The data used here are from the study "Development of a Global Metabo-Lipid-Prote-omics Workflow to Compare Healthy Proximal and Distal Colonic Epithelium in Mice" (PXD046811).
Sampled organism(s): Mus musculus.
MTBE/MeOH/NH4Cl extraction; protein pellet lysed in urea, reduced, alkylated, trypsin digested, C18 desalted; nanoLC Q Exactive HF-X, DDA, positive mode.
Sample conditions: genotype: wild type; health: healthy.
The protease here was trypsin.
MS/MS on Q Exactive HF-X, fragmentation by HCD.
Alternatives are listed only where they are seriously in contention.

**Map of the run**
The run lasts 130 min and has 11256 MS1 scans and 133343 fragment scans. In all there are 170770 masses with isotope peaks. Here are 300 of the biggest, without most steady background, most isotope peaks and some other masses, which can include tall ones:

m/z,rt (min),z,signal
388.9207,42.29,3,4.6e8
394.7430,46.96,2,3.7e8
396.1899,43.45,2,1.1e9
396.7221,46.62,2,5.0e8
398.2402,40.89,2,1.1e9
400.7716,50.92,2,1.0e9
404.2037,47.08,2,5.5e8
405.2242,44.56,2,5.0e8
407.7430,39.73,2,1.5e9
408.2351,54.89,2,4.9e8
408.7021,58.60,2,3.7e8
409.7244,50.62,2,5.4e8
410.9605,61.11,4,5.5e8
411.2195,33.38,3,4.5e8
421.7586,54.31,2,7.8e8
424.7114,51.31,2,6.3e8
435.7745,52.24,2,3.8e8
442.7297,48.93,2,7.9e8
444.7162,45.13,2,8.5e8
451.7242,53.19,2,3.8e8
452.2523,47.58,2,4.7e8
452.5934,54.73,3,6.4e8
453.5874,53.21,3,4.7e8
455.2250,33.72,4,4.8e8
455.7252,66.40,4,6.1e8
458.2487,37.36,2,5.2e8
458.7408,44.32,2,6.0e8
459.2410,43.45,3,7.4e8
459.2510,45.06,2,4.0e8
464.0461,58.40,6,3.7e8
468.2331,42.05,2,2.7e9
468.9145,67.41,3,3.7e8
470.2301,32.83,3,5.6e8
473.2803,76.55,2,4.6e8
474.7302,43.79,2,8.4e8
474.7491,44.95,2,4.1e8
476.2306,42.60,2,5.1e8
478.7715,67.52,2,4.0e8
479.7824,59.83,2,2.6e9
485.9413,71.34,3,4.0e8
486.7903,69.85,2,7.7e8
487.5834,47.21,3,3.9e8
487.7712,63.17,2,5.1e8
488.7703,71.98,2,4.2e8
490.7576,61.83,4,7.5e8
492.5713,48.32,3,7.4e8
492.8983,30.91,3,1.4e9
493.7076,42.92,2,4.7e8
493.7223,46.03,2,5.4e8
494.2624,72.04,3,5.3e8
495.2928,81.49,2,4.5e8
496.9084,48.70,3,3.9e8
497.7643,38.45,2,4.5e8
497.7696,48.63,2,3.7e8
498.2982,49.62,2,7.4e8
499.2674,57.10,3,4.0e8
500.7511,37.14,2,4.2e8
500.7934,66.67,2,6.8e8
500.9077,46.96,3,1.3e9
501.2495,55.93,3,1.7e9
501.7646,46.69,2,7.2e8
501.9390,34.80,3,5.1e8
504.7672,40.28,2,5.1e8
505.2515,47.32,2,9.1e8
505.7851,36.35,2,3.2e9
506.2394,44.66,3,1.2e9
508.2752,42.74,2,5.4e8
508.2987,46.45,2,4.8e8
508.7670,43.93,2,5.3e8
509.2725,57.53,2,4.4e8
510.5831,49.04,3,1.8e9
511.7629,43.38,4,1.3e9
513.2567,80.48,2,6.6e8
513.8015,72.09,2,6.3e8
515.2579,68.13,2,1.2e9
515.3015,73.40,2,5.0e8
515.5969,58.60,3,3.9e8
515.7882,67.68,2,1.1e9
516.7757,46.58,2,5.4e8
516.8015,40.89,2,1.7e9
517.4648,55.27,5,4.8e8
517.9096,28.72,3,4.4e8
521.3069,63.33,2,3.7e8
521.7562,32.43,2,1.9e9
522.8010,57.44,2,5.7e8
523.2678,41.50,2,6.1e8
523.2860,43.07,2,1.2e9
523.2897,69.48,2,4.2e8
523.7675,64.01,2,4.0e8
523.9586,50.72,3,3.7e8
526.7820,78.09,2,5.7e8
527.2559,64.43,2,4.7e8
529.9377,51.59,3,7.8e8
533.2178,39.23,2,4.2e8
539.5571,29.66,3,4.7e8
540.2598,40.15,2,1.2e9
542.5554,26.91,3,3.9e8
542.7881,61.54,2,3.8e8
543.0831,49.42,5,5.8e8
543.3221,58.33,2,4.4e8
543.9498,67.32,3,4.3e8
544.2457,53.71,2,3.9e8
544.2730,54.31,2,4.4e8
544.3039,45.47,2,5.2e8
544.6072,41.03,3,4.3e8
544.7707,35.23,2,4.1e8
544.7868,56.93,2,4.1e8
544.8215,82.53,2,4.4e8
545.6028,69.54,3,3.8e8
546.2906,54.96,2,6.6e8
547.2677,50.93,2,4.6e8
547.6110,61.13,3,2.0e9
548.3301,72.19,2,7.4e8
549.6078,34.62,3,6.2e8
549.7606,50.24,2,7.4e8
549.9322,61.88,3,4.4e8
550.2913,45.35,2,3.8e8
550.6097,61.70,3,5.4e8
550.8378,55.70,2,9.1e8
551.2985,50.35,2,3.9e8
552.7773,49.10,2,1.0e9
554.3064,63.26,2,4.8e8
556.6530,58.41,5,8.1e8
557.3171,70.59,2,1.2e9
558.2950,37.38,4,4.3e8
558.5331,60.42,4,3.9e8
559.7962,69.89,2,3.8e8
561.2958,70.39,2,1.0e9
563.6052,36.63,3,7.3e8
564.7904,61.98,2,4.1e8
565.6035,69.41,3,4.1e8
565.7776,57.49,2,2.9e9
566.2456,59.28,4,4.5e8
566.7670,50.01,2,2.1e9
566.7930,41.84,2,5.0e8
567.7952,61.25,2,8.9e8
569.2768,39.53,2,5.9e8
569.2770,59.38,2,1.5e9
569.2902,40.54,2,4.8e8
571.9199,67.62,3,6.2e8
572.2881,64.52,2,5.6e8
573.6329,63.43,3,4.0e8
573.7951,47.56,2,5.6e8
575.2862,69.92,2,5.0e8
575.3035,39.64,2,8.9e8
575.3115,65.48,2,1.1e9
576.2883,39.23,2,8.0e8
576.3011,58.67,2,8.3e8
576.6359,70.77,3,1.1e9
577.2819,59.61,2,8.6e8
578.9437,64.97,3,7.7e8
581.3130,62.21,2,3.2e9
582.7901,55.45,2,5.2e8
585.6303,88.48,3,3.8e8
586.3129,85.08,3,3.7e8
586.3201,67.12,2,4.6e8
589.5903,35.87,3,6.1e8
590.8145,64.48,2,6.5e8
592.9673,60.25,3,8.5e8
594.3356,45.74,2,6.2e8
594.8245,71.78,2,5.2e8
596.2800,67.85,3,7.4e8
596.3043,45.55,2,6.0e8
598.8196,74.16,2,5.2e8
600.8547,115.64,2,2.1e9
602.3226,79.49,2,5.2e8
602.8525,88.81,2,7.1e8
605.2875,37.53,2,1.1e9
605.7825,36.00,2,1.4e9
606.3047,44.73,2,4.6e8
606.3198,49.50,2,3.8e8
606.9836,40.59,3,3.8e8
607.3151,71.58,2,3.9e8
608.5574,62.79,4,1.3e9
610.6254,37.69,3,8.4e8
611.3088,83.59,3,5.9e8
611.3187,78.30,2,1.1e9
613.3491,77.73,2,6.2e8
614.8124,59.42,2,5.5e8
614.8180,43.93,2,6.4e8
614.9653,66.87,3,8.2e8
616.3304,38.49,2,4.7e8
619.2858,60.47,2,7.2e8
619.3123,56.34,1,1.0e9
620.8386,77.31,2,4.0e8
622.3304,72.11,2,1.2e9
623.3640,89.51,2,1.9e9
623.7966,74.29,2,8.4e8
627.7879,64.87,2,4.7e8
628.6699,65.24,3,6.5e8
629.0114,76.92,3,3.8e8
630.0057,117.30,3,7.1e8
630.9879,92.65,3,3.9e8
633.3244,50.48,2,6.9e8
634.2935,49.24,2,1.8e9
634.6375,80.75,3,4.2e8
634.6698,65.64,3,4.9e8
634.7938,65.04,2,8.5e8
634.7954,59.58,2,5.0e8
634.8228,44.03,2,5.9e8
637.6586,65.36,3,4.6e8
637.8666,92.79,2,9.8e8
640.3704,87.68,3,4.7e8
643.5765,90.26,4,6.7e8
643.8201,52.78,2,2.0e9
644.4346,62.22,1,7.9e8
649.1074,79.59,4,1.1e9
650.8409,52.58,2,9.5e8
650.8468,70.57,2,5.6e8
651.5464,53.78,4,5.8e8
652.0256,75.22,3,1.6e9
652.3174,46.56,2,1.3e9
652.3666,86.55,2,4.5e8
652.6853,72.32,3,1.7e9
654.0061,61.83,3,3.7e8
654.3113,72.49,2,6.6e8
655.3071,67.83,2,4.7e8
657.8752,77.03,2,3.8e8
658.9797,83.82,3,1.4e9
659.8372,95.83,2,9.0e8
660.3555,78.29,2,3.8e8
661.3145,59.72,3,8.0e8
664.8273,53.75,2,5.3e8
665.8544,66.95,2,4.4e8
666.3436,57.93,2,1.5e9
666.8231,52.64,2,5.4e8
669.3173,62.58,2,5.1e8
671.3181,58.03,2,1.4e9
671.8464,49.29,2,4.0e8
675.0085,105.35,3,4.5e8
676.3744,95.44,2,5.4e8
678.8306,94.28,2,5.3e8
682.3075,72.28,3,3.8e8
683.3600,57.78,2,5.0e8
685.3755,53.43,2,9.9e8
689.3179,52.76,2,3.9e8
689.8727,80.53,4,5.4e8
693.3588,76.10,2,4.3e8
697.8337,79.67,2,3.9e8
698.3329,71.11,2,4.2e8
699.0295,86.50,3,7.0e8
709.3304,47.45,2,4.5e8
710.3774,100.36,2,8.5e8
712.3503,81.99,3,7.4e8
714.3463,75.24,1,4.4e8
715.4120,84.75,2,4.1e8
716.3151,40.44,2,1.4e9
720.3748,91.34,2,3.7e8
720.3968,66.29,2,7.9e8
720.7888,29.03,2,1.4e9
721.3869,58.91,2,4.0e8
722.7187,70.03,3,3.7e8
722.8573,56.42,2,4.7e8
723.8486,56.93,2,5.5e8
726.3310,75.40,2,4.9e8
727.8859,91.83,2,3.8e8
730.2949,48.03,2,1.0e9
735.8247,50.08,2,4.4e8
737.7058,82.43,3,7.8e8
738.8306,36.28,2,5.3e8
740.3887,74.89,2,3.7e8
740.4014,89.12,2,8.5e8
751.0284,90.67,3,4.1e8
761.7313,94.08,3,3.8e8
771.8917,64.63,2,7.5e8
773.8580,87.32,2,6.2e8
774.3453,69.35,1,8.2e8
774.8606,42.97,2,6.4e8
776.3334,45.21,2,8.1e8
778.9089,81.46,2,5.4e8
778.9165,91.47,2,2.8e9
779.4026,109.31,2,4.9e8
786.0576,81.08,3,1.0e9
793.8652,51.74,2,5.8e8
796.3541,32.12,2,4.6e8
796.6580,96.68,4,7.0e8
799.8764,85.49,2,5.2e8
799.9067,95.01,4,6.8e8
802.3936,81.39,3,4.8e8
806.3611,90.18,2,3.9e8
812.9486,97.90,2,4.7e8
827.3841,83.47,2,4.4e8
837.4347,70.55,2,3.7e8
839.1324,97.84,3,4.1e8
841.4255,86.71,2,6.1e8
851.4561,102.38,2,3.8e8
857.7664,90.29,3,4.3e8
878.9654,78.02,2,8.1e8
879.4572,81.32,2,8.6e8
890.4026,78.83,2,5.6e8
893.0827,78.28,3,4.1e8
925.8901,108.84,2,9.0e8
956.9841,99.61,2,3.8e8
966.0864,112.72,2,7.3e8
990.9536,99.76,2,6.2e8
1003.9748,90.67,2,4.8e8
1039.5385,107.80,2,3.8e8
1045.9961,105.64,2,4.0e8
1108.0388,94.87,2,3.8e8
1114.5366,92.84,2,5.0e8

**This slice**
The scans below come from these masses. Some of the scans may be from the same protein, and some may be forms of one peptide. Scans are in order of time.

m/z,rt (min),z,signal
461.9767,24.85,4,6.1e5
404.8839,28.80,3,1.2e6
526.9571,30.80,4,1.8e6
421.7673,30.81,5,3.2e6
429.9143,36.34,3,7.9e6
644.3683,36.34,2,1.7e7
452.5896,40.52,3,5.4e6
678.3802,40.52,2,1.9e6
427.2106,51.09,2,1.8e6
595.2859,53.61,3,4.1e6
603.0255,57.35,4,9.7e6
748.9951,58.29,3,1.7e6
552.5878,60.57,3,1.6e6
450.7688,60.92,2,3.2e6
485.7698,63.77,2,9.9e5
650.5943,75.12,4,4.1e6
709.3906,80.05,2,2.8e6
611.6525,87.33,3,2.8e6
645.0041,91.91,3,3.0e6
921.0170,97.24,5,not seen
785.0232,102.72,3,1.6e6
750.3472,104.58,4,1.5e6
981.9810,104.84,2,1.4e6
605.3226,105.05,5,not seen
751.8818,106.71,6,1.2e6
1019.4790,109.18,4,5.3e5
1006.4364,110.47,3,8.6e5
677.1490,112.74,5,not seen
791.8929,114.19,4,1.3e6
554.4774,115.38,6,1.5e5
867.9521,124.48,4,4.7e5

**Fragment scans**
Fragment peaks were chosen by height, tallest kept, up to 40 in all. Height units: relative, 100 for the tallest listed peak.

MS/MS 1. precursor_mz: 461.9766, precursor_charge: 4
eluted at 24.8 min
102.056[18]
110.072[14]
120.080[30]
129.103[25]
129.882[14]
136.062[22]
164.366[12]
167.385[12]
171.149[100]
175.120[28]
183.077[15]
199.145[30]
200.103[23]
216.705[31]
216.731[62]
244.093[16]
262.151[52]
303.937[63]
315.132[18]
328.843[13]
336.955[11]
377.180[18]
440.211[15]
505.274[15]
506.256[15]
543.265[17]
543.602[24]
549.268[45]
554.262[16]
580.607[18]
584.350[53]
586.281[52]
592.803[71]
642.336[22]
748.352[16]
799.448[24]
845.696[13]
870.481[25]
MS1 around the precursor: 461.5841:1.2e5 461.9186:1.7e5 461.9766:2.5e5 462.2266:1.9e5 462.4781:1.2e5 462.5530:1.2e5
Matched peaks: y1 +R at 175.120 | y2 +S at 262.151 | y3 +D at 377.180 | y4 +K at 505.274 | y6 +NE at 748.352 | y13+++ at 506.256 | b2 +AQ at 200.103 | b10++ at 549.268 | b2-NH3 at 183.077 | int EAN at 315.132 | imm E at 102.056
Top hit: AQEANRLNAENEKDSR, 0.90
Protein: Autophagy-related protein 16-1 (Atg16l1, Q8C0J2)

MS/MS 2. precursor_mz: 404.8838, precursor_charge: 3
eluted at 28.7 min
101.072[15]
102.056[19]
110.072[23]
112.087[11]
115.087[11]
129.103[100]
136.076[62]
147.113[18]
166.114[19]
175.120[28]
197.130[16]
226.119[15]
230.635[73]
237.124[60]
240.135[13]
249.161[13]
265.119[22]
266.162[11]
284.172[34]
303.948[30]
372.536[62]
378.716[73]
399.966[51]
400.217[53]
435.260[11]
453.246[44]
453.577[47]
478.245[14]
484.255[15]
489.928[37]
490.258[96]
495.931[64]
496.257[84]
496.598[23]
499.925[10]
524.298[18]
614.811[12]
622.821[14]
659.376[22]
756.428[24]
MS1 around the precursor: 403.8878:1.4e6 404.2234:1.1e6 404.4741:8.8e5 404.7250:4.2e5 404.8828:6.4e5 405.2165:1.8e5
Matched peaks: y1 +K at 147.113 | y2 +H at 284.172 | y4 +PD at 496.257 | y1-H2O at 129.103 | y2-H2O at 266.162 | y4-H2O at 478.245 | imm Q at 101.072 | imm H at 110.072 | imm Y at 136.076
Top hit: YKPQSLPDHK, 0.90
Protein: Tissue alpha-L-fucosidase (Fuca1, Q99LJ1)

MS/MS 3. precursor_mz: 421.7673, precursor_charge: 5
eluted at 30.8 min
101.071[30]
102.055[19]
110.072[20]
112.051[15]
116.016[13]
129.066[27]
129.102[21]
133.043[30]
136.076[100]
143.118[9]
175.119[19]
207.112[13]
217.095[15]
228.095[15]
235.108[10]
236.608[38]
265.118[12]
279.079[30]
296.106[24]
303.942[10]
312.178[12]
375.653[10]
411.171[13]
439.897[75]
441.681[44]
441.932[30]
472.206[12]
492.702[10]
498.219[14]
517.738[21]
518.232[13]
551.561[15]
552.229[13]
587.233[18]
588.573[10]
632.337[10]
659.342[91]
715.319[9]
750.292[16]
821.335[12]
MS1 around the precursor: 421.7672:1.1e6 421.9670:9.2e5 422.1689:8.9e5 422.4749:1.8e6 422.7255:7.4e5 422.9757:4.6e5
Matched peaks: y1 +R at 175.119 | y2 +H at 312.178 | y3 +C[+57.0215] at 472.206 | y3++ at 236.608 | y4 +D at 587.233 | y5 +Y at 750.292 | y5++ at 375.653 | y6 +A at 821.335 | y6++ at 411.171 | y7++ +Y at 492.702 | y12+++ at 498.219 | y13+++ +C[+57.0215] at 551.561 | y3-NH3++ at 228.095 | y8-H2O++ at 552.229 | a1 at 133.043 | a2 at 296.106 | int YA-CO at 207.112 | int YA at 235.108 | imm E at 102.055 | imm H at 110.072 | imm Y at 136.076
Top hit: C[+57.0215]YEC[+57.0215]GEKGHYAYDC[+57.0215]HR, 0.99
Protein: Serine/arginine-rich splicing factor 7 (Srsf7, Q8BL97)

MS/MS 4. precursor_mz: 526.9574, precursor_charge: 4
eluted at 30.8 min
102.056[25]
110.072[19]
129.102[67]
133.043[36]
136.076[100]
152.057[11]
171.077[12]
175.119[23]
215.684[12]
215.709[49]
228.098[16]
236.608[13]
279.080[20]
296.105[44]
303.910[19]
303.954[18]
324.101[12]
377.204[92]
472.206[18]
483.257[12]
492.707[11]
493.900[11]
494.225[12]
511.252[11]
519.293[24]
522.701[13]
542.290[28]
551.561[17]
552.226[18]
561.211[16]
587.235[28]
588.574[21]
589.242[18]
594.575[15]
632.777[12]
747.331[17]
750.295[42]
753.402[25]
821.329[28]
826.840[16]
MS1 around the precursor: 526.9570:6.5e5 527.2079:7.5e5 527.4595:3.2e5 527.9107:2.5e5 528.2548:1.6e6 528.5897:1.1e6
Same neutral mass as scan 3, at another charge and at about the same time. The peaks in common include scan 3's y1, y3, y3++, y4, y5, y6, y7++ and y13+++.
Matched peaks: y1 +R at 175.119 | y3 +C[+57.0215]H at 472.206 | y3++ at 236.608 | y4 +D at 587.235 | y5 +Y at 750.295 | y6 +A at 821.329 | y7++ +Y at 492.707 | y13++ at 826.840 | y13+++ at 551.561 | y14+++ +E at 594.575 | b2 +C[+57.0215]Y at 324.101 | b9++ at 561.211 | y3-NH3++ at 228.098 | y8-H2O++ at 552.226 | a1 at 133.043 | a2 at 296.105 | precursor-NH3++++ at 522.701 | imm E at 102.056 | imm H at 110.072 | imm Y at 136.076
Top hit: C[+57.0215]YEC[+57.0215]GEKGHYAYDC[+57.0215]HR, 0.99
Protein: Serine/arginine-rich splicing factor 7 (Srsf7, Q8BL97)

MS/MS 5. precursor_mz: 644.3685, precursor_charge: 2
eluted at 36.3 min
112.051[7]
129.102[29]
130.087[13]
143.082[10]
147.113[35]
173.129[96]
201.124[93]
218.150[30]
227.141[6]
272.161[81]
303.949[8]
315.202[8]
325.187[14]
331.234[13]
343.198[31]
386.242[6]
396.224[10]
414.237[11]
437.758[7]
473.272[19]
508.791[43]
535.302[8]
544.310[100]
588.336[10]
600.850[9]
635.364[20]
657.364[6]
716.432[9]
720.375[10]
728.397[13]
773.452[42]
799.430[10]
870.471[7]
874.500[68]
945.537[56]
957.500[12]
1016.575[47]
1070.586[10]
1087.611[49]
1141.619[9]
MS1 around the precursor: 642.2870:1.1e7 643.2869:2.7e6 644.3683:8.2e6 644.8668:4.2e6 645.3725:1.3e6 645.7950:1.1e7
Matched peaks: y1 +K at 147.113 | y2 +A at 218.150 | y3 +L at 331.234 | y5 +QE at 588.336 | y6 +K at 716.432 | y7 +G at 773.452 | y8 +T at 874.500 | y8++ at 437.758 | y9 +A at 945.537 | y9++ at 473.272 | y10 +A at 1016.575 | y10++ at 508.791 | y11 +A at 1087.611 | y11++ at 544.310 | y12++ +L at 600.850 | b2 +SL at 201.124 | b3 +A at 272.161 | b4 +A at 343.198 | b5 +A at 414.237 | b10 at 957.500 | b11 +L at 1070.586 | b12 +A at 1141.619 | y1-H2O at 129.102 | y1-NH3 at 130.087 | y11-H2O++ at 535.302 | b4-H2O at 325.187 | b5-H2O at 396.224 | a2 at 173.129 | a4 at 315.202 | a5 at 386.242 | precursor-H2O++ at 635.364 | int AA at 143.082
Top hit: SLAAATGKQELAK, 0.99
Protein: Somatostatin (Sst, P60041)

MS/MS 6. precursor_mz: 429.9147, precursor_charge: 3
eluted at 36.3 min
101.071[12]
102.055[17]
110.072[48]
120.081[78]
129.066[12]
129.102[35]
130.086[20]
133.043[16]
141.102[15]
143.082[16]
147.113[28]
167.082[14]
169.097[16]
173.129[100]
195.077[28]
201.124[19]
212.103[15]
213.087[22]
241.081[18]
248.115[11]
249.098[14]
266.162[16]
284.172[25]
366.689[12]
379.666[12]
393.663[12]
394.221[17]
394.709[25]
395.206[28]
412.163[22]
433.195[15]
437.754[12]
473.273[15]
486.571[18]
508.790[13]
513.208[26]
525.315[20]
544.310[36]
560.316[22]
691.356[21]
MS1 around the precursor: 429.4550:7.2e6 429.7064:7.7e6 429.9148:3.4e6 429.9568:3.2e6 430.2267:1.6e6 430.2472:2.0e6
Same neutral mass as scan 5, at another charge and at about the same time. Recurring here: scan 5's b2, y1, y8++, y9++, y10++ and y11++.
Matched peaks: y1 +K at 147.113 | y8++ at 437.754 | y9++ +A at 473.273 | y10++ +A at 508.790 | y11++ +A at 544.310 | b2 +SL at 201.124 | y1-H2O at 129.102 | y1-NH3 at 130.086 | a2 at 173.129 | imm Q at 101.071 | imm E at 102.055
Top hit: SLAAATGKQELAK, 0.90
Protein: Somatostatin (Sst, P60041)

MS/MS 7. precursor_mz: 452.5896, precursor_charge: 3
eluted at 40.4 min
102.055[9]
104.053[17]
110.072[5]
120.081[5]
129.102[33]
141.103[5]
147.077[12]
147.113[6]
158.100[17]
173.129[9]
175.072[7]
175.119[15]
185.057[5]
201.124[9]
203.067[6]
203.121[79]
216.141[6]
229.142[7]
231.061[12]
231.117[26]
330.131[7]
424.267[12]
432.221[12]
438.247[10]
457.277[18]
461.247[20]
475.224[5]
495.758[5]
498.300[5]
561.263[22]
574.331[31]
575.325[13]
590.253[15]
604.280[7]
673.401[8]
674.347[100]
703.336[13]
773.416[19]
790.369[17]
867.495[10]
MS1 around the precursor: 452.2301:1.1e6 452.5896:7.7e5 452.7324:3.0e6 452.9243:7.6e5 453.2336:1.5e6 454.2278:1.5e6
Matched peaks: y1 +K at 147.113 | y5 at 457.277 | y5++ at 229.142 | y9 at 867.495 | y10++ +K at 498.300 | b2 +SS at 175.072 | y1-H2O at 129.102 | y2-NH3 at 201.124 | a2 at 147.077
Top hit: SSSVKPVVDPAAAK, 0.90
Protein: Anamorsin (Ciapin1, Q8WTY4)

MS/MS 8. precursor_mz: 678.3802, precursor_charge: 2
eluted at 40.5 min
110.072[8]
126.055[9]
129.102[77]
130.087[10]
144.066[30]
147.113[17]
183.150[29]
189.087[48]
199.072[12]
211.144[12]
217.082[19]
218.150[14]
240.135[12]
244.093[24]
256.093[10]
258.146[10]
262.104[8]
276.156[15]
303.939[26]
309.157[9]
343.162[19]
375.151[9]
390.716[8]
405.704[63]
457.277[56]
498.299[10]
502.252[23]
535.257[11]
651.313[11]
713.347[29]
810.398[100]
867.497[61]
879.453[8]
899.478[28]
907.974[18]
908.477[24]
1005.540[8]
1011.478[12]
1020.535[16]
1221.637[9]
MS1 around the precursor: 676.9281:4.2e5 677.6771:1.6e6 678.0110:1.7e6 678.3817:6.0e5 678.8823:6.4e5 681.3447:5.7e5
The same neutral mass as scan 7, at another charge and at about the same time. The peaks in common include scan 7's y1, y5, y9 and y10++.
Matched peaks: y1 +K at 147.113 | y2 +A at 218.150 | y5 +PAA at 457.277 | y9 at 867.497 | y10++ +K at 498.299 | b3 +SSS at 262.104 | b9 at 899.478 | y1-H2O at 129.102 | y1-NH3 at 130.087 | b3-H2O at 244.093 | b4-H2O at 343.162 | int PAA at 240.135
Top hit: SSSVKPVVDPAAAK, 0.90
Protein: Anamorsin (Ciapin1, Q8WTY4)

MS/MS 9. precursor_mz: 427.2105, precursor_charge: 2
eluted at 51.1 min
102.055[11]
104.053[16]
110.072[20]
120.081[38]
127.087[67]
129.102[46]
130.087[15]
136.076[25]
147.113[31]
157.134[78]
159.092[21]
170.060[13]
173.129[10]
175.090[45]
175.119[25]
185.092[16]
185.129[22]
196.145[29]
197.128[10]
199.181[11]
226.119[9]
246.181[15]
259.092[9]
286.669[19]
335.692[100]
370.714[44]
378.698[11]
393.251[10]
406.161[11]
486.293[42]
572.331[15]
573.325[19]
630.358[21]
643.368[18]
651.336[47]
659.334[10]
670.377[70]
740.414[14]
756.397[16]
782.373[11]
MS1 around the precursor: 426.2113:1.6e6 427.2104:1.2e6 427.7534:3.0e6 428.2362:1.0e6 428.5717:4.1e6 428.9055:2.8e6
Matched peaks: y1 +K at 147.113 | y2 +V at 246.181 | y3 +F at 393.251 | y5 +EE at 651.336 | y6 +M at 782.373 | y1-H2O at 129.102 | y1-NH3 at 130.087 | a2 at 175.090 | int EEF at 406.161 | imm E at 102.055 | imm M at 104.053 | imm F at 120.081
Top hit: AMEEFVK, 0.99
Protein: LIM and cysteine-rich domains protein 1 (Lmcd1, Q8VEE1)

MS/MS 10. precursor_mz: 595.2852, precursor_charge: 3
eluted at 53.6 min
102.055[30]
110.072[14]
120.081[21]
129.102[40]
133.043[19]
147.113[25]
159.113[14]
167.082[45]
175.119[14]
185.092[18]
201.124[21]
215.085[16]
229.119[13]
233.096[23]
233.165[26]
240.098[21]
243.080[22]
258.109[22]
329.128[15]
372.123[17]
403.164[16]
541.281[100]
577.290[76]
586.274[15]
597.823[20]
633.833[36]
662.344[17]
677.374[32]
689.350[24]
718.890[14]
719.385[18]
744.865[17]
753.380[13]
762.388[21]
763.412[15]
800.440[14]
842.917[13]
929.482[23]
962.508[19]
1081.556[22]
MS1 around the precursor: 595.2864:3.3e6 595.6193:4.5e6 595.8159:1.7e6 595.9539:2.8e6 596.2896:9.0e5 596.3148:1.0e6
Matched peaks: y1 +K at 147.113 | y9++ at 577.290 | y10++ +I at 633.833 | y12++ +EQ at 762.388 | y1-H2O at 129.102 | y11-NH3++ at 689.350 | y12-H2O++ at 753.380 | b2-H2O at 243.080 | b3-H2O at 372.123 | a1 at 102.055 | a2 at 233.096 | imm F at 120.081
Top hit: EMEQISEEEEKFKK, 0.90
Protein: Harmonin (Ush1c, Q9ES64)

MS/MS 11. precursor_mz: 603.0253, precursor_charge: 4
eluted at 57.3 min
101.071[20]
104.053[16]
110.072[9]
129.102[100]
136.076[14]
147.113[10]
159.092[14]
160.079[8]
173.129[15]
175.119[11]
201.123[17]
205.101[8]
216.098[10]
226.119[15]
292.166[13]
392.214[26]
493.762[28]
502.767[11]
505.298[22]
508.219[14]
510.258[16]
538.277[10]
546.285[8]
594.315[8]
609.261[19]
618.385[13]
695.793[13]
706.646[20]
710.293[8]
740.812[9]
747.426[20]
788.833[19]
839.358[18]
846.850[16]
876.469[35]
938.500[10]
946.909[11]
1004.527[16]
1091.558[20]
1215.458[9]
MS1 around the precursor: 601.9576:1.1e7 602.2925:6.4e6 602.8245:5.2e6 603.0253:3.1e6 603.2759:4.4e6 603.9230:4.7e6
Matched peaks: y1 +R at 175.119 | y4 +SMD at 508.219 | y5 +T at 609.261 | y9 at 1215.458 | y11++ +HK at 740.812 | y13++ +PD at 846.850 | y15++ +SL at 946.909 | y17+++ +PQ at 706.646 | b2 +YK at 292.166 | imm Q at 101.071 | imm M at 104.053 | imm H at 110.072 | imm Y at 136.076 | imm W at 159.092
Top hit: YKPQSLPDHKWEMC[+57.0215]TSMDR, 0.90
Protein: Tissue alpha-L-fucosidase (Fuca1, Q99LJ1)
Probable second peptide in the scan: LSQEEILGSTK [z=2] - y1 at 147.113 | b2 at 201.123 | y4 at 392.214 | y5 at 505.298 | y6 at 618.385 | y7 at 747.426 | y8 at 876.469 | y9 at 1004.527 | y10 at 1091.558

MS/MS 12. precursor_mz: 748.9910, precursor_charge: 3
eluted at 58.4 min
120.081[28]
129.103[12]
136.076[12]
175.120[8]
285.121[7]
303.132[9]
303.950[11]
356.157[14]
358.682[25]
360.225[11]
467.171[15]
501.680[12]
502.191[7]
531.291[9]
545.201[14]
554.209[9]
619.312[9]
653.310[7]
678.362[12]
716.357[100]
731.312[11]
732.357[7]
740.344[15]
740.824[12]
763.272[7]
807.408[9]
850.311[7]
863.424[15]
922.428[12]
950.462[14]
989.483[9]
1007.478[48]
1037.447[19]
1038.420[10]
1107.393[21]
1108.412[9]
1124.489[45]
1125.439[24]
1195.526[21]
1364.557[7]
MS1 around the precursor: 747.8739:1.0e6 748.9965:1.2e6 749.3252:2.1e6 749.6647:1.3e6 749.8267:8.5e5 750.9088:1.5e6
Matched peaks: y4 at 360.225 | y7 +GSD at 619.312 | y8 +P at 716.357 | y8++ at 358.682 | y9 +F at 863.424 | y10 +S at 950.462 | y11 +G at 1007.478 | b6 at 763.272 | b7 +S at 850.311 | y1-H2O at 129.103 | y11-H2O at 989.483 | b8-H2O++ at 467.171 | b10-H2O at 1107.393 | b10-H2O++ at 554.209 | b13-H2O at 1364.557 | imm F at 120.081
Top hit: RDDEC[+57.0215]SSTSSLGSFPGSDGGVK, 0.90
Protein: Ubiquitin carboxyl-terminal hydrolase 4 (Usp4, P35123)

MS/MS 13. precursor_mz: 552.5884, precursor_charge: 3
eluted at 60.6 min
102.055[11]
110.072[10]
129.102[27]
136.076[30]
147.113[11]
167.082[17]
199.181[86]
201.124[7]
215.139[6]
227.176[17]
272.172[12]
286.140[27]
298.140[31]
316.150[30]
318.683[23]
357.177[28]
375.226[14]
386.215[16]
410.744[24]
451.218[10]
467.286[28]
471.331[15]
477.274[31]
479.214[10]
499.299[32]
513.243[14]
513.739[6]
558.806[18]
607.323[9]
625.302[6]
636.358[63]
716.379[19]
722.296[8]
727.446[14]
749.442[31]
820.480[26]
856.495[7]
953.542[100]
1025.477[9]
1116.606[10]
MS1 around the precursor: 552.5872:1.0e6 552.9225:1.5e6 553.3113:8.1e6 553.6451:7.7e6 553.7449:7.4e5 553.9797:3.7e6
Matched peaks: y1 +K at 147.113 | y8 at 1025.477 | y8++ at 513.243 | y1-H2O at 129.102 | y10-NH3++ at 625.302 | a1 at 102.055
Top hit: EMEQISEEEEKFK, 0.60
Protein: Harmonin (Ush1c, Q9ES64), if the peptide is right

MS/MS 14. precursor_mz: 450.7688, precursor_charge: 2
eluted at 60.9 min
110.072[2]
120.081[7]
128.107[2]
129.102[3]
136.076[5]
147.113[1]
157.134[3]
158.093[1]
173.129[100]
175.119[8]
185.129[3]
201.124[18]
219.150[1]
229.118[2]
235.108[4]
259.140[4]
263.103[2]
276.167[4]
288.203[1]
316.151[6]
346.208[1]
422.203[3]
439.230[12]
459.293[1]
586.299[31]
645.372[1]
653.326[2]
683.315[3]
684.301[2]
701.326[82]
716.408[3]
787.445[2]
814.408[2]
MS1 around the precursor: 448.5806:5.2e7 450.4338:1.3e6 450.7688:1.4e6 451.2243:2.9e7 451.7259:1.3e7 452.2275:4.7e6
Matched peaks: y1 +K at 147.113 | y3 +AQ at 346.208 | y4 +L at 459.293 | y5 +W at 645.372 | y6 +A at 716.408 | y7 +A at 787.445 | b2 +IA at 185.129 | y1-H2O at 129.102 | a2 at 157.134
Top hit: IAAWLAQK, 0.90
Protein: Cathepsin F (Ctsf, Q9R013)

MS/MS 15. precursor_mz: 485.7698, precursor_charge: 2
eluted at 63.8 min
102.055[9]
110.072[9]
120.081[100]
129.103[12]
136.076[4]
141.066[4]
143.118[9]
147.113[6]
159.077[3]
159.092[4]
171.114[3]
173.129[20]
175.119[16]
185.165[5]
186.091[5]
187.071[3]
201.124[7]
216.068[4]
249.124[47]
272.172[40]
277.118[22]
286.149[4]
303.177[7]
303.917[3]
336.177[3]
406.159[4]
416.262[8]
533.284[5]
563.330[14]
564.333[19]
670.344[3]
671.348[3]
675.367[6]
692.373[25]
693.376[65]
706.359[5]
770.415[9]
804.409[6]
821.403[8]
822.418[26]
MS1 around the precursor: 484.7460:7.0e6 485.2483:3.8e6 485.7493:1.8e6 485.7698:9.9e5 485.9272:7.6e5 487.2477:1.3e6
Matched peaks: y1 +R at 175.119 | y2 +P at 272.172 | y7 at 770.415 | b2 +SL at 201.124 | a2 at 173.129
Top hit: SLGNVLDPR, 0.90
Protein: Valine--tRNA ligase, mitochondrial (Vars2, Q3U2A8)
Probable second peptide in the scan: FEEFLQR [z=2] - b2 at 277.118 | y2 at 303.177 | b3 at 406.159 | y3 at 416.262 | y4 at 563.330 | y5 at 692.373

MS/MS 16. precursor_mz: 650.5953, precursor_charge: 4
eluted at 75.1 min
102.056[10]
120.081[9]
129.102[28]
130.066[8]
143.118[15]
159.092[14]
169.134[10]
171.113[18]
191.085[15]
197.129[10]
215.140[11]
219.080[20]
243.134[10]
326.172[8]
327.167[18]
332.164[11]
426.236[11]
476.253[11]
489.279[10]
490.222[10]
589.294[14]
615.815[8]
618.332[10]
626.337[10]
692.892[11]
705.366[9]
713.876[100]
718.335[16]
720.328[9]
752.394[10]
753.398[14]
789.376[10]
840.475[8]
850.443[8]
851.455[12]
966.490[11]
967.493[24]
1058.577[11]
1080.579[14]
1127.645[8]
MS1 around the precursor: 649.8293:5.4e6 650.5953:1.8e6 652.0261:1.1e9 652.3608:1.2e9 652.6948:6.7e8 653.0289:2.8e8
Matched peaks: y4 at 490.222 | y5 +V at 589.294 | y6 +E at 718.335 | y7 +A at 789.376 | b10 at 1127.645 | b12++ +KE at 692.892 | y1-H2O at 129.102 | imm E at 102.056 | imm F at 120.081
Top hit: ILRPGGC[+57.0215]LFLKEPVETAEVNNDK, 0.90
Protein: Anamorsin (Ciapin1, Q8WTY4)

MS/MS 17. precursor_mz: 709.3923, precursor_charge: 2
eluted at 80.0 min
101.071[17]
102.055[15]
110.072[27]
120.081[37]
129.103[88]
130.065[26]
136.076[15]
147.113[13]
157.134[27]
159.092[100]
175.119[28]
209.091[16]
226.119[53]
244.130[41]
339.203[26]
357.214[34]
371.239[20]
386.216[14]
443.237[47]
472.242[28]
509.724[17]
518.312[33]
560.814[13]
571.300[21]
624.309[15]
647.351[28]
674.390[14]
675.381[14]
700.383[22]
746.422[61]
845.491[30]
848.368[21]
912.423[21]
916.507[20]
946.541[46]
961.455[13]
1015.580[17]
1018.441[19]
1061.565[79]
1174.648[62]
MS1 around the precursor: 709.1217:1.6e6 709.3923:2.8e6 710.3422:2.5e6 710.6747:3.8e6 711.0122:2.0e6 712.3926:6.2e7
Matched peaks: y1 +R at 175.119 | y3 +PV at 371.239 | y4 +F at 518.312 | y5 +E at 647.351 | y6 +V at 746.422 | y7 +V at 845.491 | y8 +T at 946.541 | y9 +D at 1061.565 | y10 +L at 1174.648 | b2 +DK at 244.130 | b3 +L at 357.214 | b4 +D at 472.242 | b7++ +TVV at 386.216 | b2-H2O at 226.119 | b3-H2O at 339.203 | precursor-H2O++ at 700.383 | imm E at 102.055 | imm F at 120.081
Top hit: DKLDTVVEFPVR, 0.90
Protein: Ubiquitin carboxyl-terminal hydrolase 4 (Usp4, P35123)

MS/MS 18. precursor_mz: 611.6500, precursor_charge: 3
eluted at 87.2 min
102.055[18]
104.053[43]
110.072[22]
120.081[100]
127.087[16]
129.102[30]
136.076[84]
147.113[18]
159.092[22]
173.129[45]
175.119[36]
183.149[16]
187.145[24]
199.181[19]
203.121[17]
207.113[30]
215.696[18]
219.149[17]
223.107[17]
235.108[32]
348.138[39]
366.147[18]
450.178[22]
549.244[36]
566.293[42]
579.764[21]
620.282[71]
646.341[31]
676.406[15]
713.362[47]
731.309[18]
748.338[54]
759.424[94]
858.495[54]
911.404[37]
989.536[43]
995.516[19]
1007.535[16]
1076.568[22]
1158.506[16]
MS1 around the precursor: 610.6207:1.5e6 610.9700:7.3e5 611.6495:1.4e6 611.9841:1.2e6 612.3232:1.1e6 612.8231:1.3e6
Matched peaks: y1 +R at 175.119 | y3 +C[+57.0215]D at 450.178 | y4 +V at 549.244 | y5 +A at 620.282 | y6 +Q at 748.338 | y7 +Y at 911.404 | y6-NH3 at 731.309 | imm E at 102.055 | imm H at 110.072 | imm Y at 136.076
Top hit: HKLTLESLYQAVC[+57.0215]DR, 0.90
Protein: Ubiquitin carboxyl-terminal hydrolase 4 (Usp4, P35123)

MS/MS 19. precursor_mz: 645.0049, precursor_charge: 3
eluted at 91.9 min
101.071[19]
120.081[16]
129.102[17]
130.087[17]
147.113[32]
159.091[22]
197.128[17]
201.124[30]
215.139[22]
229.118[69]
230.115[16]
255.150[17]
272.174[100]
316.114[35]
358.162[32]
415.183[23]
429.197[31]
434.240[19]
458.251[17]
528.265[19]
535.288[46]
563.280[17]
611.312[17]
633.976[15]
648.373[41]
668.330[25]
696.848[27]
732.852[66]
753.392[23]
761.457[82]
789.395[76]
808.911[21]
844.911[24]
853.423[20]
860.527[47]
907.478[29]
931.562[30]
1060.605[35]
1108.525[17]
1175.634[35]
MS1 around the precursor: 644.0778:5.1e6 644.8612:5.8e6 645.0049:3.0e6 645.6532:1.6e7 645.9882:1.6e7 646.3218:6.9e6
Matched peaks: y3 +PWR at 458.251 | y7 at 907.478 | y12++ at 696.848 | y13++ +I at 753.392 | y14-NH3++ at 808.911 | a2 at 272.174 | imm Q at 101.071 | imm W at 159.091
Top hit: WLQIN[+0.9840]GEAIYASKPWR, 0.55
Protein: Tissue alpha-L-fucosidase (Fuca1, Q99LJ1), if the peptide is right

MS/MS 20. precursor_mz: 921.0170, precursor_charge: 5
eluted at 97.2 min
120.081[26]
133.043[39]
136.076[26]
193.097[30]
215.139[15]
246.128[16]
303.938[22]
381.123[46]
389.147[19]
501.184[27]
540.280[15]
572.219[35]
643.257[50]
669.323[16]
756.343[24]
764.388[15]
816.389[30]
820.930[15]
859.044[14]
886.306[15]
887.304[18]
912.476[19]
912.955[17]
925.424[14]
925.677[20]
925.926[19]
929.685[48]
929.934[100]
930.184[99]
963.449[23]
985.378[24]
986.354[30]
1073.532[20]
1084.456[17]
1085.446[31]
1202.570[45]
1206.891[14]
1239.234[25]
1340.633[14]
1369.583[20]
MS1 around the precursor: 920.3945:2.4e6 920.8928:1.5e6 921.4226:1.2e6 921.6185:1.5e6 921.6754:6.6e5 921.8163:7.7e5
Matched peaks: y4 at 540.280 | y5 +E at 669.323 | y6 +F at 816.389 | y7 +F at 963.449 | y30+++ at 1206.891 | y31+++ +P at 1239.234 | b3 +GYC[+57.0215] at 381.123 | a2 at 193.097 | int C[+57.0215]LD at 389.147 | imm F at 120.081 | imm C(cam) at 133.043 | imm Y at 136.076
Top hit: GYC[+57.0215]LDYNPPNENHVEGHQVLLYLC[+57.0215]HGMGQNQFFEYTTR, 0.60
Protein: Polypeptide N-acetylgalactosaminyltransferase 12 (Galnt12, Q8BGT9), if the peptide is right

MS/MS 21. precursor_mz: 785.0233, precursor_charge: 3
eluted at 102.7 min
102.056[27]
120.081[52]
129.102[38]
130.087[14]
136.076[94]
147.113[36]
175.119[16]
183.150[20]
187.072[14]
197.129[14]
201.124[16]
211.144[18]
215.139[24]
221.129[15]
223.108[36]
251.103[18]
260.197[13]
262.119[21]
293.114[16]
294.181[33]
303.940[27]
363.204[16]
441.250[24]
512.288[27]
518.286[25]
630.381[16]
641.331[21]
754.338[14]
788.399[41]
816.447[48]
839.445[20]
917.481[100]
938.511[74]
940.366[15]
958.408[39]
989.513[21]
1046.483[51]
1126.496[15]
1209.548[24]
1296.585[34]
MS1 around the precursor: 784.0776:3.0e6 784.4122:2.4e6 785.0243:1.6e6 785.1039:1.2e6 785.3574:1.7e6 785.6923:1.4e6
Matched peaks: y1 +K at 147.113 | y2 +F at 294.181 | y3 +F at 441.250 | y3++ at 221.129 | y4 +A at 512.288 | y5 +E at 641.331 | y6 +F at 788.399 | y8 +EE at 1046.483 | y9 +Y at 1209.548 | y10 +S at 1296.585 | b9 at 958.408 | y1-H2O at 129.102 | y1-NH3 at 130.087 | b7-H2O at 754.338 | b11-H2O at 1126.496 | a1 at 102.056 | a2 at 215.139 | int GE at 187.072 | int SY-CO at 223.108 | int SY at 251.103 | int YE at 293.114 | imm F at 120.081 | imm Y at 136.076
Top hit: ELDKNGDGEVSYEEFEAFFK, 0.99
Protein: Protein S100-G (S100g, P97816)
Probable second peptide in the scan: ALEFQHIVPISTVTGEGIAELK [z=3] - y2 at 260.197 | y6 at 630.381 | y8 at 816.447 | b7 at 839.445 | b8 at 938.511

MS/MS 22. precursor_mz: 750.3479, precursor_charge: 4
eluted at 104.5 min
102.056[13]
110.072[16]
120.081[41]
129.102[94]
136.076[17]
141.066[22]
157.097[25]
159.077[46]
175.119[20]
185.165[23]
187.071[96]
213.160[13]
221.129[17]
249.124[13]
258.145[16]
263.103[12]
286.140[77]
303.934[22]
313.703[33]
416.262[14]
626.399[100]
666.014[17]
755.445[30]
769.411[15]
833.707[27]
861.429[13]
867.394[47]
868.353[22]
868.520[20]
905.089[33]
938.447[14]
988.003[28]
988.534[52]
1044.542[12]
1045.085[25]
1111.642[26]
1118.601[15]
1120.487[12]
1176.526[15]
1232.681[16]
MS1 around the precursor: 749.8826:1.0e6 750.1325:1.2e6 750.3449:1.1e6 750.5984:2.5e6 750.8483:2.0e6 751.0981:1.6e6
Matched peaks: y1 +R at 175.119 | y3 +LQ at 416.262 | y5 +PL at 626.399 | y5++ at 313.703 | y6 +E at 755.445 | y7 +L at 868.520 | y18++ at 1176.526 | y19+++ +F at 833.707 | y20+++ +T at 867.394 | y21+++ +L at 905.089 | b2 +GE at 187.071 | b3 +V at 286.140 | a2 at 159.077 | a3 at 258.145 | int VL-CO at 185.165 | int VL at 213.160 | int TF-CO at 221.129 | int TF at 249.124 | imm E at 102.056 | imm H at 110.072 | imm F at 120.081
Top hit: GEVLTFLDC[+57.0215]HC[+57.0215]EC[+57.0215]HEGWLEPLLQR, 0.90
Protein: Polypeptide N-acetylgalactosaminyltransferase 12 (Galnt12, Q8BGT9)

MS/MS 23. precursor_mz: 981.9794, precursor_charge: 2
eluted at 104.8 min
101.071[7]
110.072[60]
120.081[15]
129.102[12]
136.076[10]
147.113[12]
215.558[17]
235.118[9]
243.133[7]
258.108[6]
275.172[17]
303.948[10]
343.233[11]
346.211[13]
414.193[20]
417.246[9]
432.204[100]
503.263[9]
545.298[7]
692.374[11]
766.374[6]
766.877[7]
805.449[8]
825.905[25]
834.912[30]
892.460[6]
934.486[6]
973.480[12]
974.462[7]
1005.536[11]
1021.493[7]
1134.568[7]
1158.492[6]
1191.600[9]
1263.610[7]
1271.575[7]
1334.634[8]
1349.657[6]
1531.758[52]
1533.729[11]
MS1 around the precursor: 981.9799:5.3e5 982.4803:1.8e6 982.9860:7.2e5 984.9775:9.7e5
Matched peaks: y1 +K at 147.113 | y3 +GA at 275.172 | y4 +A at 346.211 | y5 +A at 417.246 | y6 +Q at 545.298 | y7 +F at 692.374 | y8 +L at 805.449 | y9 +E at 934.486 | y10 +A at 1005.536 | y10++ at 503.263 | y11 +W at 1191.600 | y14 +PDQ at 1531.758 | y14++ at 766.374 | y15++ +H at 834.912 | b3 +FFH at 432.204 | b9 at 1158.492 | b10 +L at 1271.575 | y1-H2O at 129.102 | y15-H2O++ at 825.905 | b3-H2O at 414.193 | precursor-NH3++ at 973.480 | int HP at 235.118 | int EL at 243.133 | imm Q at 101.071 | imm H at 110.072 | imm F at 120.081 | y14++ iso1 at 766.877
Top hit: FFHPDQWAELFQAAGAK, 0.99
Protein: Tissue alpha-L-fucosidase (Fuca1, Q99LJ1)

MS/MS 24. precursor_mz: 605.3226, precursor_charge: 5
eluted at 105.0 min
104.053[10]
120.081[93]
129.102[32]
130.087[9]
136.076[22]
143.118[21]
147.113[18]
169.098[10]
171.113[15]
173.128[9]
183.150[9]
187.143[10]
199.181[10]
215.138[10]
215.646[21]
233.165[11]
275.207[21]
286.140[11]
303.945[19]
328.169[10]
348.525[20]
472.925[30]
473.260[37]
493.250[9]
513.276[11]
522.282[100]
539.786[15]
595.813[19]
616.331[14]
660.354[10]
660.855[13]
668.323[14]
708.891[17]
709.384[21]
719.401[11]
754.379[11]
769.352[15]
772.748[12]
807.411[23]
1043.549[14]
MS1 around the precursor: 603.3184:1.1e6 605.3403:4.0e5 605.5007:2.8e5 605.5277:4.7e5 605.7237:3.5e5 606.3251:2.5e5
Matched peaks: y1 +K at 147.113 | y2 +K at 275.207 | y5 +PED at 616.331 | y9 at 1043.549 | y9++ at 522.282 | y9+++ at 348.525 | y10++ +F at 595.813 | y12++ +LL at 708.891 | y20+++ at 772.748 | b2 +LT at 215.138 | b4 +MF at 493.250 | b13++ at 754.379 | y1-H2O at 129.102 | y1-NH3 at 130.087 | y9-H2O++ at 513.276 | b3-H2O at 328.169 | a2 at 187.143 | int PA at 169.098 | imm M at 104.053 | imm F at 120.081
Top hit: LTMFLTDSNNIKEVLLFPAMKPEDKK, 0.90
Protein: Lysine--tRNA ligase (Kars1, Q99MN1)

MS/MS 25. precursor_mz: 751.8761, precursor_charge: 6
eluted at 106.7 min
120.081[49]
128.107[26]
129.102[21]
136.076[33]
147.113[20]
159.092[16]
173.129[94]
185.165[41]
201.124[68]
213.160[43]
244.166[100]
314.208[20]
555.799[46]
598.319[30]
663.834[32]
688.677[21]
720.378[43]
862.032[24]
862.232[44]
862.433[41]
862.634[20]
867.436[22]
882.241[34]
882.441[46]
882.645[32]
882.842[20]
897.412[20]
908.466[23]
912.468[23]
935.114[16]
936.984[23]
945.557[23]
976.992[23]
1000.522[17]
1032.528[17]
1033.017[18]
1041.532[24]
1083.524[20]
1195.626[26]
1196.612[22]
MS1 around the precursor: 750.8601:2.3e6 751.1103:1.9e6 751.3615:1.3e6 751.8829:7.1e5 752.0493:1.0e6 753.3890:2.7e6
Matched peaks: y1 +K at 147.113 | y11 at 1195.626 | y11++ at 598.319 | y16++ at 912.468 | y17++ +E at 976.992 | b2 +VT at 201.124 | b19++ at 1083.524 | y1-H2O at 129.102 | a2 at 173.129 | int ISL at 314.208 | imm F at 120.081 | imm Y at 136.076
Top hit: VTGEDPYPHKFHVDISLTQ[+0.9840]FIQEYSHLQPGDHLTDVTLK, 0.35; or VTGEDPYPHKFHVDISLTQFIQ[+0.9840]EYSHLQPGDHLTDVTLK, 0.05; or VTGEDPYPHKFHVDISLTQFIQEYSHLQPGDHLTDVTLK isolated at M+1, 0.05
Protein: Lysine--tRNA ligase (Kars1, Q99MN1), if the peptide is right

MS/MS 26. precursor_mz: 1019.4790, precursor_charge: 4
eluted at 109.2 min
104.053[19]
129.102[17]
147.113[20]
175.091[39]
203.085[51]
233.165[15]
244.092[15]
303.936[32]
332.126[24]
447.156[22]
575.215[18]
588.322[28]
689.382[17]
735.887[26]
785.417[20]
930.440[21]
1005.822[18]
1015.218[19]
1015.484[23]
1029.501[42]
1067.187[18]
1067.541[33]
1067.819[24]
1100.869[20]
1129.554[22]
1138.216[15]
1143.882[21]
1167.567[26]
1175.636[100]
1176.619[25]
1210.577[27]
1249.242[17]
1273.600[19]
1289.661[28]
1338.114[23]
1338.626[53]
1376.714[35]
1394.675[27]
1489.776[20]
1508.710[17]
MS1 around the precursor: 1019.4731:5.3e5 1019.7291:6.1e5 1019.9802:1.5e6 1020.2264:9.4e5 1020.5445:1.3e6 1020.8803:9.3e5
Matched peaks: y1 +K at 147.113 | y16++ at 1015.484 | y21++ at 1273.600 | y22++ +E at 1338.114 | y23++ +I at 1394.675 | y25+++ +NL at 1005.822 | y26+++ +A at 1029.501 | y27+++ +I at 1067.187 | y28+++ +T at 1100.869 | y29+++ +E at 1143.882 | y30+++ +A at 1167.567 | b2 +MA at 203.085 | b3 +E at 332.126 | b4 +D at 447.156 | b5 +Q at 575.215 | y1-H2O at 129.102 | a2 at 175.091 | precursor-NH3++++ at 1015.218 | int DQ at 244.092 | imm M at 104.053 | y22++ iso1 at 1338.626
Top hit: MAEDQAETIANLIEEC[+57.0215]GGLEKIEQLQNHENEDIYK, 0.90
Protein: Importin subunit alpha-3 (Kpna4, O35343)

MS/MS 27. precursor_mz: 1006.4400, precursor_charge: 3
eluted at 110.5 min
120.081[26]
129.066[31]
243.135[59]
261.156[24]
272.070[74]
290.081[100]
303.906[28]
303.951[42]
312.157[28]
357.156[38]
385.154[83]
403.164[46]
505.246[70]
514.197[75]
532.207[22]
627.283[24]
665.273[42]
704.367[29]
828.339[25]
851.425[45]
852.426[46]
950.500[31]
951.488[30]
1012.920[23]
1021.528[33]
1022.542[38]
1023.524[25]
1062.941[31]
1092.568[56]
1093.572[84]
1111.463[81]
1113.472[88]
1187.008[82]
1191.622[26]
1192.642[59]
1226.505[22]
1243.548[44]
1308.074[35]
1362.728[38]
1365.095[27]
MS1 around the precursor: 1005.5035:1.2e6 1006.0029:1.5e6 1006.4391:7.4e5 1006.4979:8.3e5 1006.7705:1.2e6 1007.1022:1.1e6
Matched peaks: y4 at 505.246 | y5 +C[+57.0215] at 665.273 | y6 +Y at 828.339 | y8 +PW at 1111.463 | y9 +D at 1226.505 | y17++ at 1062.941 | y18++ +T at 1113.472 | y19++ +F at 1187.008 | y20++ +L at 1243.548 | y21++ +E at 1308.074 | b2 +EC[+57.0215] at 290.081 | b3 +I at 403.164 | b4 +E at 532.207 | b2-H2O at 272.070 | b3-H2O at 385.154 | b4-H2O at 514.197 | b5-H2O at 627.283 | int IE at 243.135 | imm F at 120.081
Top hit: EC[+57.0215]IELFTTMETLGEHDPWYC[+57.0215]PTC[+57.0215]K, 0.90
Protein: Ubiquitin carboxyl-terminal hydrolase 4 (Usp4, P35123)

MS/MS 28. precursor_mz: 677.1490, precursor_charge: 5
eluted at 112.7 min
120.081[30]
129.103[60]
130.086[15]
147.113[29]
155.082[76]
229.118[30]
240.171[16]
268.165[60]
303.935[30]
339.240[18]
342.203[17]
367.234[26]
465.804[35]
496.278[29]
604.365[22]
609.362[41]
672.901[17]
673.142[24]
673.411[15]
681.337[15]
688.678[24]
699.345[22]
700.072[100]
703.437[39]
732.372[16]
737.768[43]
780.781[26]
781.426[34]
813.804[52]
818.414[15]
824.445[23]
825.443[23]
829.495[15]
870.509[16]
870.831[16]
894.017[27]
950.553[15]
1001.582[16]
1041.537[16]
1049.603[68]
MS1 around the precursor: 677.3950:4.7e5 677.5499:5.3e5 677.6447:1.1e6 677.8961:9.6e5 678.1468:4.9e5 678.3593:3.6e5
Matched peaks: y1 +K at 147.113 | b6 at 699.345 | b9 +LTQ at 1041.537 | y1-H2O at 129.103 | y1-NH3 at 130.086 | b6-H2O at 681.337 | imm F at 120.081
Top hit: FHVDISLTQFIQEYSHLQPGDHLTDVTLK, 0.60
Protein: Lysine--tRNA ligase (Kars1, Q99MN1), if the peptide is right
Probable second peptide in the scan: PGIVELPTLEELKVEEVKVSSAVLK [z=4] - b2 at 155.082 | b3 at 268.165 | b4 at 367.234 | b5 at 496.278 | y6 at 604.365 | b6 at 609.362 | y7 at 703.437

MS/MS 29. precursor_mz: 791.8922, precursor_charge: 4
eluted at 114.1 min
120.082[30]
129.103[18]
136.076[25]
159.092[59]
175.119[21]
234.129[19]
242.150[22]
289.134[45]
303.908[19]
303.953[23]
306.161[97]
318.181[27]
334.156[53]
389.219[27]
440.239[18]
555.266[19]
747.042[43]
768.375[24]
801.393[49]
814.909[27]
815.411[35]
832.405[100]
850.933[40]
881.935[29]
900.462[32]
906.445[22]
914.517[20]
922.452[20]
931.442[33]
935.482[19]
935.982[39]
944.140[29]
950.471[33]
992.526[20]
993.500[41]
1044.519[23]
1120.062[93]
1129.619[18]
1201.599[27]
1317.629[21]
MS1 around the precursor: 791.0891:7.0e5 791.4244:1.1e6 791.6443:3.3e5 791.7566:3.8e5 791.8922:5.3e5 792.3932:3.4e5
Matched peaks: y1 +R at 175.119 | y14++ at 832.405 | y15++ +V at 881.935 | y16++ +H at 950.471 | y19++ +PEL at 1120.062 | y19+++ at 747.042 | y20++ +Y at 1201.599 | y20+++ at 801.393 | y23+++ +DTV at 906.445 | y24+++ +L at 944.140 | b2 +WF at 334.156 | b22++ at 1317.629 | a2 at 306.161 | int LQ at 242.150 | imm F at 120.082 | imm Y at 136.076 | imm W at 159.092
Top hit: WFLDTVYPELHVPEDRPGFFGMLQNR isolated at M+1, 0.90
Protein: Polypeptide N-acetylgalactosaminyltransferase 12 (Galnt12, Q8BGT9)

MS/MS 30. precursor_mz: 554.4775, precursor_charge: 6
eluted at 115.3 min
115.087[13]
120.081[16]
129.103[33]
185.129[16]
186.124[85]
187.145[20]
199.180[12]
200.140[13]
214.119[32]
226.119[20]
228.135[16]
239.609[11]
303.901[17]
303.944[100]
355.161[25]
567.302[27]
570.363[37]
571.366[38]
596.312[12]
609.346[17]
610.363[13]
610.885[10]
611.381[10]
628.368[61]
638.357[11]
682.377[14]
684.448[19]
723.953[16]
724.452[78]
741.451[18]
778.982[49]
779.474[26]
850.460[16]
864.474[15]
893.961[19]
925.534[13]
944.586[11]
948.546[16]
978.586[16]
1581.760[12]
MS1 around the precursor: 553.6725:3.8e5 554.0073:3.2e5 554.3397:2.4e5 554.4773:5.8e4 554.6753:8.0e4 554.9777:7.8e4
Matched peaks: y8 at 948.546 | y14++ at 850.460 | y14+++ at 567.302 | y15++ +S at 893.961 | y15+++ at 596.312 | b2 +KG at 186.124 | b6 at 628.368 | b7 +I at 741.451 | y1-H2O at 129.103 | b6-H2O at 610.363 | int PQE at 355.161 | int PQEITL at 682.377 | imm F at 120.081
Top hit: KGELSIIPQEITLLSPC[+57.0215]LHMLPHLHFGLK, 0.60
Protein: Lysine--tRNA ligase (Kars1, Q99MN1), if the peptide is right

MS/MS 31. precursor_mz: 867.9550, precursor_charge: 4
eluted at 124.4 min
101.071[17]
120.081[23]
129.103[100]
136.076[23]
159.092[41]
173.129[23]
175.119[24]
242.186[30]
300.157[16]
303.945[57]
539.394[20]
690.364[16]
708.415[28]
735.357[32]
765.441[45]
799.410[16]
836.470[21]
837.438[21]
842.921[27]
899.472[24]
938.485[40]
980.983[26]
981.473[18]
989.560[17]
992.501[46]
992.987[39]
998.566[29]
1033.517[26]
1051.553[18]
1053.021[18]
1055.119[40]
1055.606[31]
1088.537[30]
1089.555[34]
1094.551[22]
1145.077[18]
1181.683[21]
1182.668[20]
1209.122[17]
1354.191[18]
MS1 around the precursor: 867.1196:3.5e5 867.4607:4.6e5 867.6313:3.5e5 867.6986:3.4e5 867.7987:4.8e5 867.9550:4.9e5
Matched peaks: y6 at 690.364 | y7 +F at 837.438 | y8 +T at 938.485 | y9 +I at 1051.553 | b9 at 998.566 | b18++ at 1053.021 | b19++ +A at 1088.537 | b20++ +L at 1145.077 | b21++ +Q at 1209.122 | y1-H2O at 129.103 | int EVA at 300.157 | imm Q at 101.071 | imm F at 120.081 | imm Y at 136.076
Top hit: TKLQDLEVANQTLKDEYDALQITFTALEEK isolated at M+1, 0.90
Protein: Autophagy-related protein 16-1 (Atg16l1, Q8C0J2)

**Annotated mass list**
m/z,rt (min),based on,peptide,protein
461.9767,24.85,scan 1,AQEANRLNAENEKDSR,Atg16l1
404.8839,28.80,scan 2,YKPQSLPDHK,Fuca1
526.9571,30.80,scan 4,C[+57.0215]YEC[+57.0215]GEKGHYAYDC[+57.0215]HR,Srsf7
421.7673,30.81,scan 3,C[+57.0215]YEC[+57.0215]GEKGHYAYDC[+57.0215]HR,Srsf7
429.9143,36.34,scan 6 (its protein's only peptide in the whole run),SLAAATGKQELAK,Sst (rests on one peptide)
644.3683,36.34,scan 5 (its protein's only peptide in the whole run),SLAAATGKQELAK,Sst (rests on one peptide)
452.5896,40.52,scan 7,SSSVKPVVDPAAAK,Ciapin1
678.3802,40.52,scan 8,SSSVKPVVDPAAAK,Ciapin1
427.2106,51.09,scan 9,AMEEFVK,Lmcd1
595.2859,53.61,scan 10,EMEQISEEEEKFKK,Ush1c
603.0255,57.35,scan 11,YKPQSLPDHKWEMC[+57.0215]TSMDR,Fuca1
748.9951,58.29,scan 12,RDDEC[+57.0215]SSTSSLGSFPGSDGGVK,Usp4
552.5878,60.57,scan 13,EMEQISEEEEKFK (uncertain),"Ush1c, if the peptide is right"
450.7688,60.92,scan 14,IAAWLAQK,Ctsf
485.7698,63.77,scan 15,SLGNVLDPR,Vars2
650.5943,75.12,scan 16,ILRPGGC[+57.0215]LFLKEPVETAEVNNDK,Ciapin1
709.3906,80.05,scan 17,DKLDTVVEFPVR,Usp4
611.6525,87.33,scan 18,HKLTLESLYQAVC[+57.0215]DR,Usp4
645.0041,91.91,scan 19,WLQIN[+0.9840]GEAIYASKPWR (uncertain),"Fuca1, if the peptide is right"
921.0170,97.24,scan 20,GYC[+57.0215]LDYNPPNENHVEGHQVLLYLC[+57.0215]HGMGQNQFFEYTTR (uncertain),"Galnt12, if the peptide is right"
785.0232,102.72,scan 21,ELDKNGDGEVSYEEFEAFFK,S100g
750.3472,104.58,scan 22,GEVLTFLDC[+57.0215]HC[+57.0215]EC[+57.0215]HEGWLEPLLQR,Galnt12
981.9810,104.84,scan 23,FFHPDQWAELFQAAGAK,Fuca1
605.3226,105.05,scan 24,LTMFLTDSNNIKEVLLFPAMKPEDKK,Kars1
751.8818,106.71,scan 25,VTGEDPYPHKFHVDISLTQ[+0.9840]FIQEYSHLQPGDHLTDVTLK (only a guess),"Kars1, if the peptide is right"
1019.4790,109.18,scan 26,MAEDQAETIANLIEEC[+57.0215]GGLEKIEQLQNHENEDIYK,Kpna4
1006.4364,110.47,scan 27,EC[+57.0215]IELFTTMETLGEHDPWYC[+57.0215]PTC[+57.0215]K,Usp4
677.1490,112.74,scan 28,FHVDISLTQFIQEYSHLQPGDHLTDVTLK (uncertain),"Kars1, if the peptide is right"
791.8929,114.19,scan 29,WFLDTVYPELHVPEDRPGFFGMLQNR isolated at M+1,Galnt12
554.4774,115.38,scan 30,KGELSIIPQEITLLSPC[+57.0215]LHMLPHLHFGLK (uncertain),"Kars1, if the peptide is right"
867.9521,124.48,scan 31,TKLQDLEVANQTLKDEYDALQITFTALEEK isolated at M+1,Atg16l1

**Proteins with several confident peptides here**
- Scans 1 and 31: 2 peptides of Autophagy-related protein 16-1 (Atg16l1, Q8C0J2). These scans cover residues 150-179 and 199-214 of its 607 residues.
- Scans 2, 11 and 23: 3 peptides of Tissue alpha-L-fucosidase (Fuca1, Q99LJ1). These scans cover residues 100-116 and 269-287 of its 452 residues. Scan 19 may belong here too.
- Scans 7, 8 and 16: 2 peptides of Anamorsin (Ciapin1, Q8WTY4). These scans cover residues 86-108 and 181-194 of its 309 residues.
- Scans 12, 17, 18 and 27: 4 peptides of Ubiquitin carboxyl-terminal hydrolase 4 (Usp4, P35123). These scans cover residues 612-626, 779-802, 835-846 and 922-943 of its 962 residues.
- Scans 22 and 29: 2 peptides of Polypeptide N-acetylgalactosaminyltransferase 12 (Galnt12, Q8BGT9). These scans cover residues 216-239 and 422-447 of its 576 residues. Scan 20 may belong here too.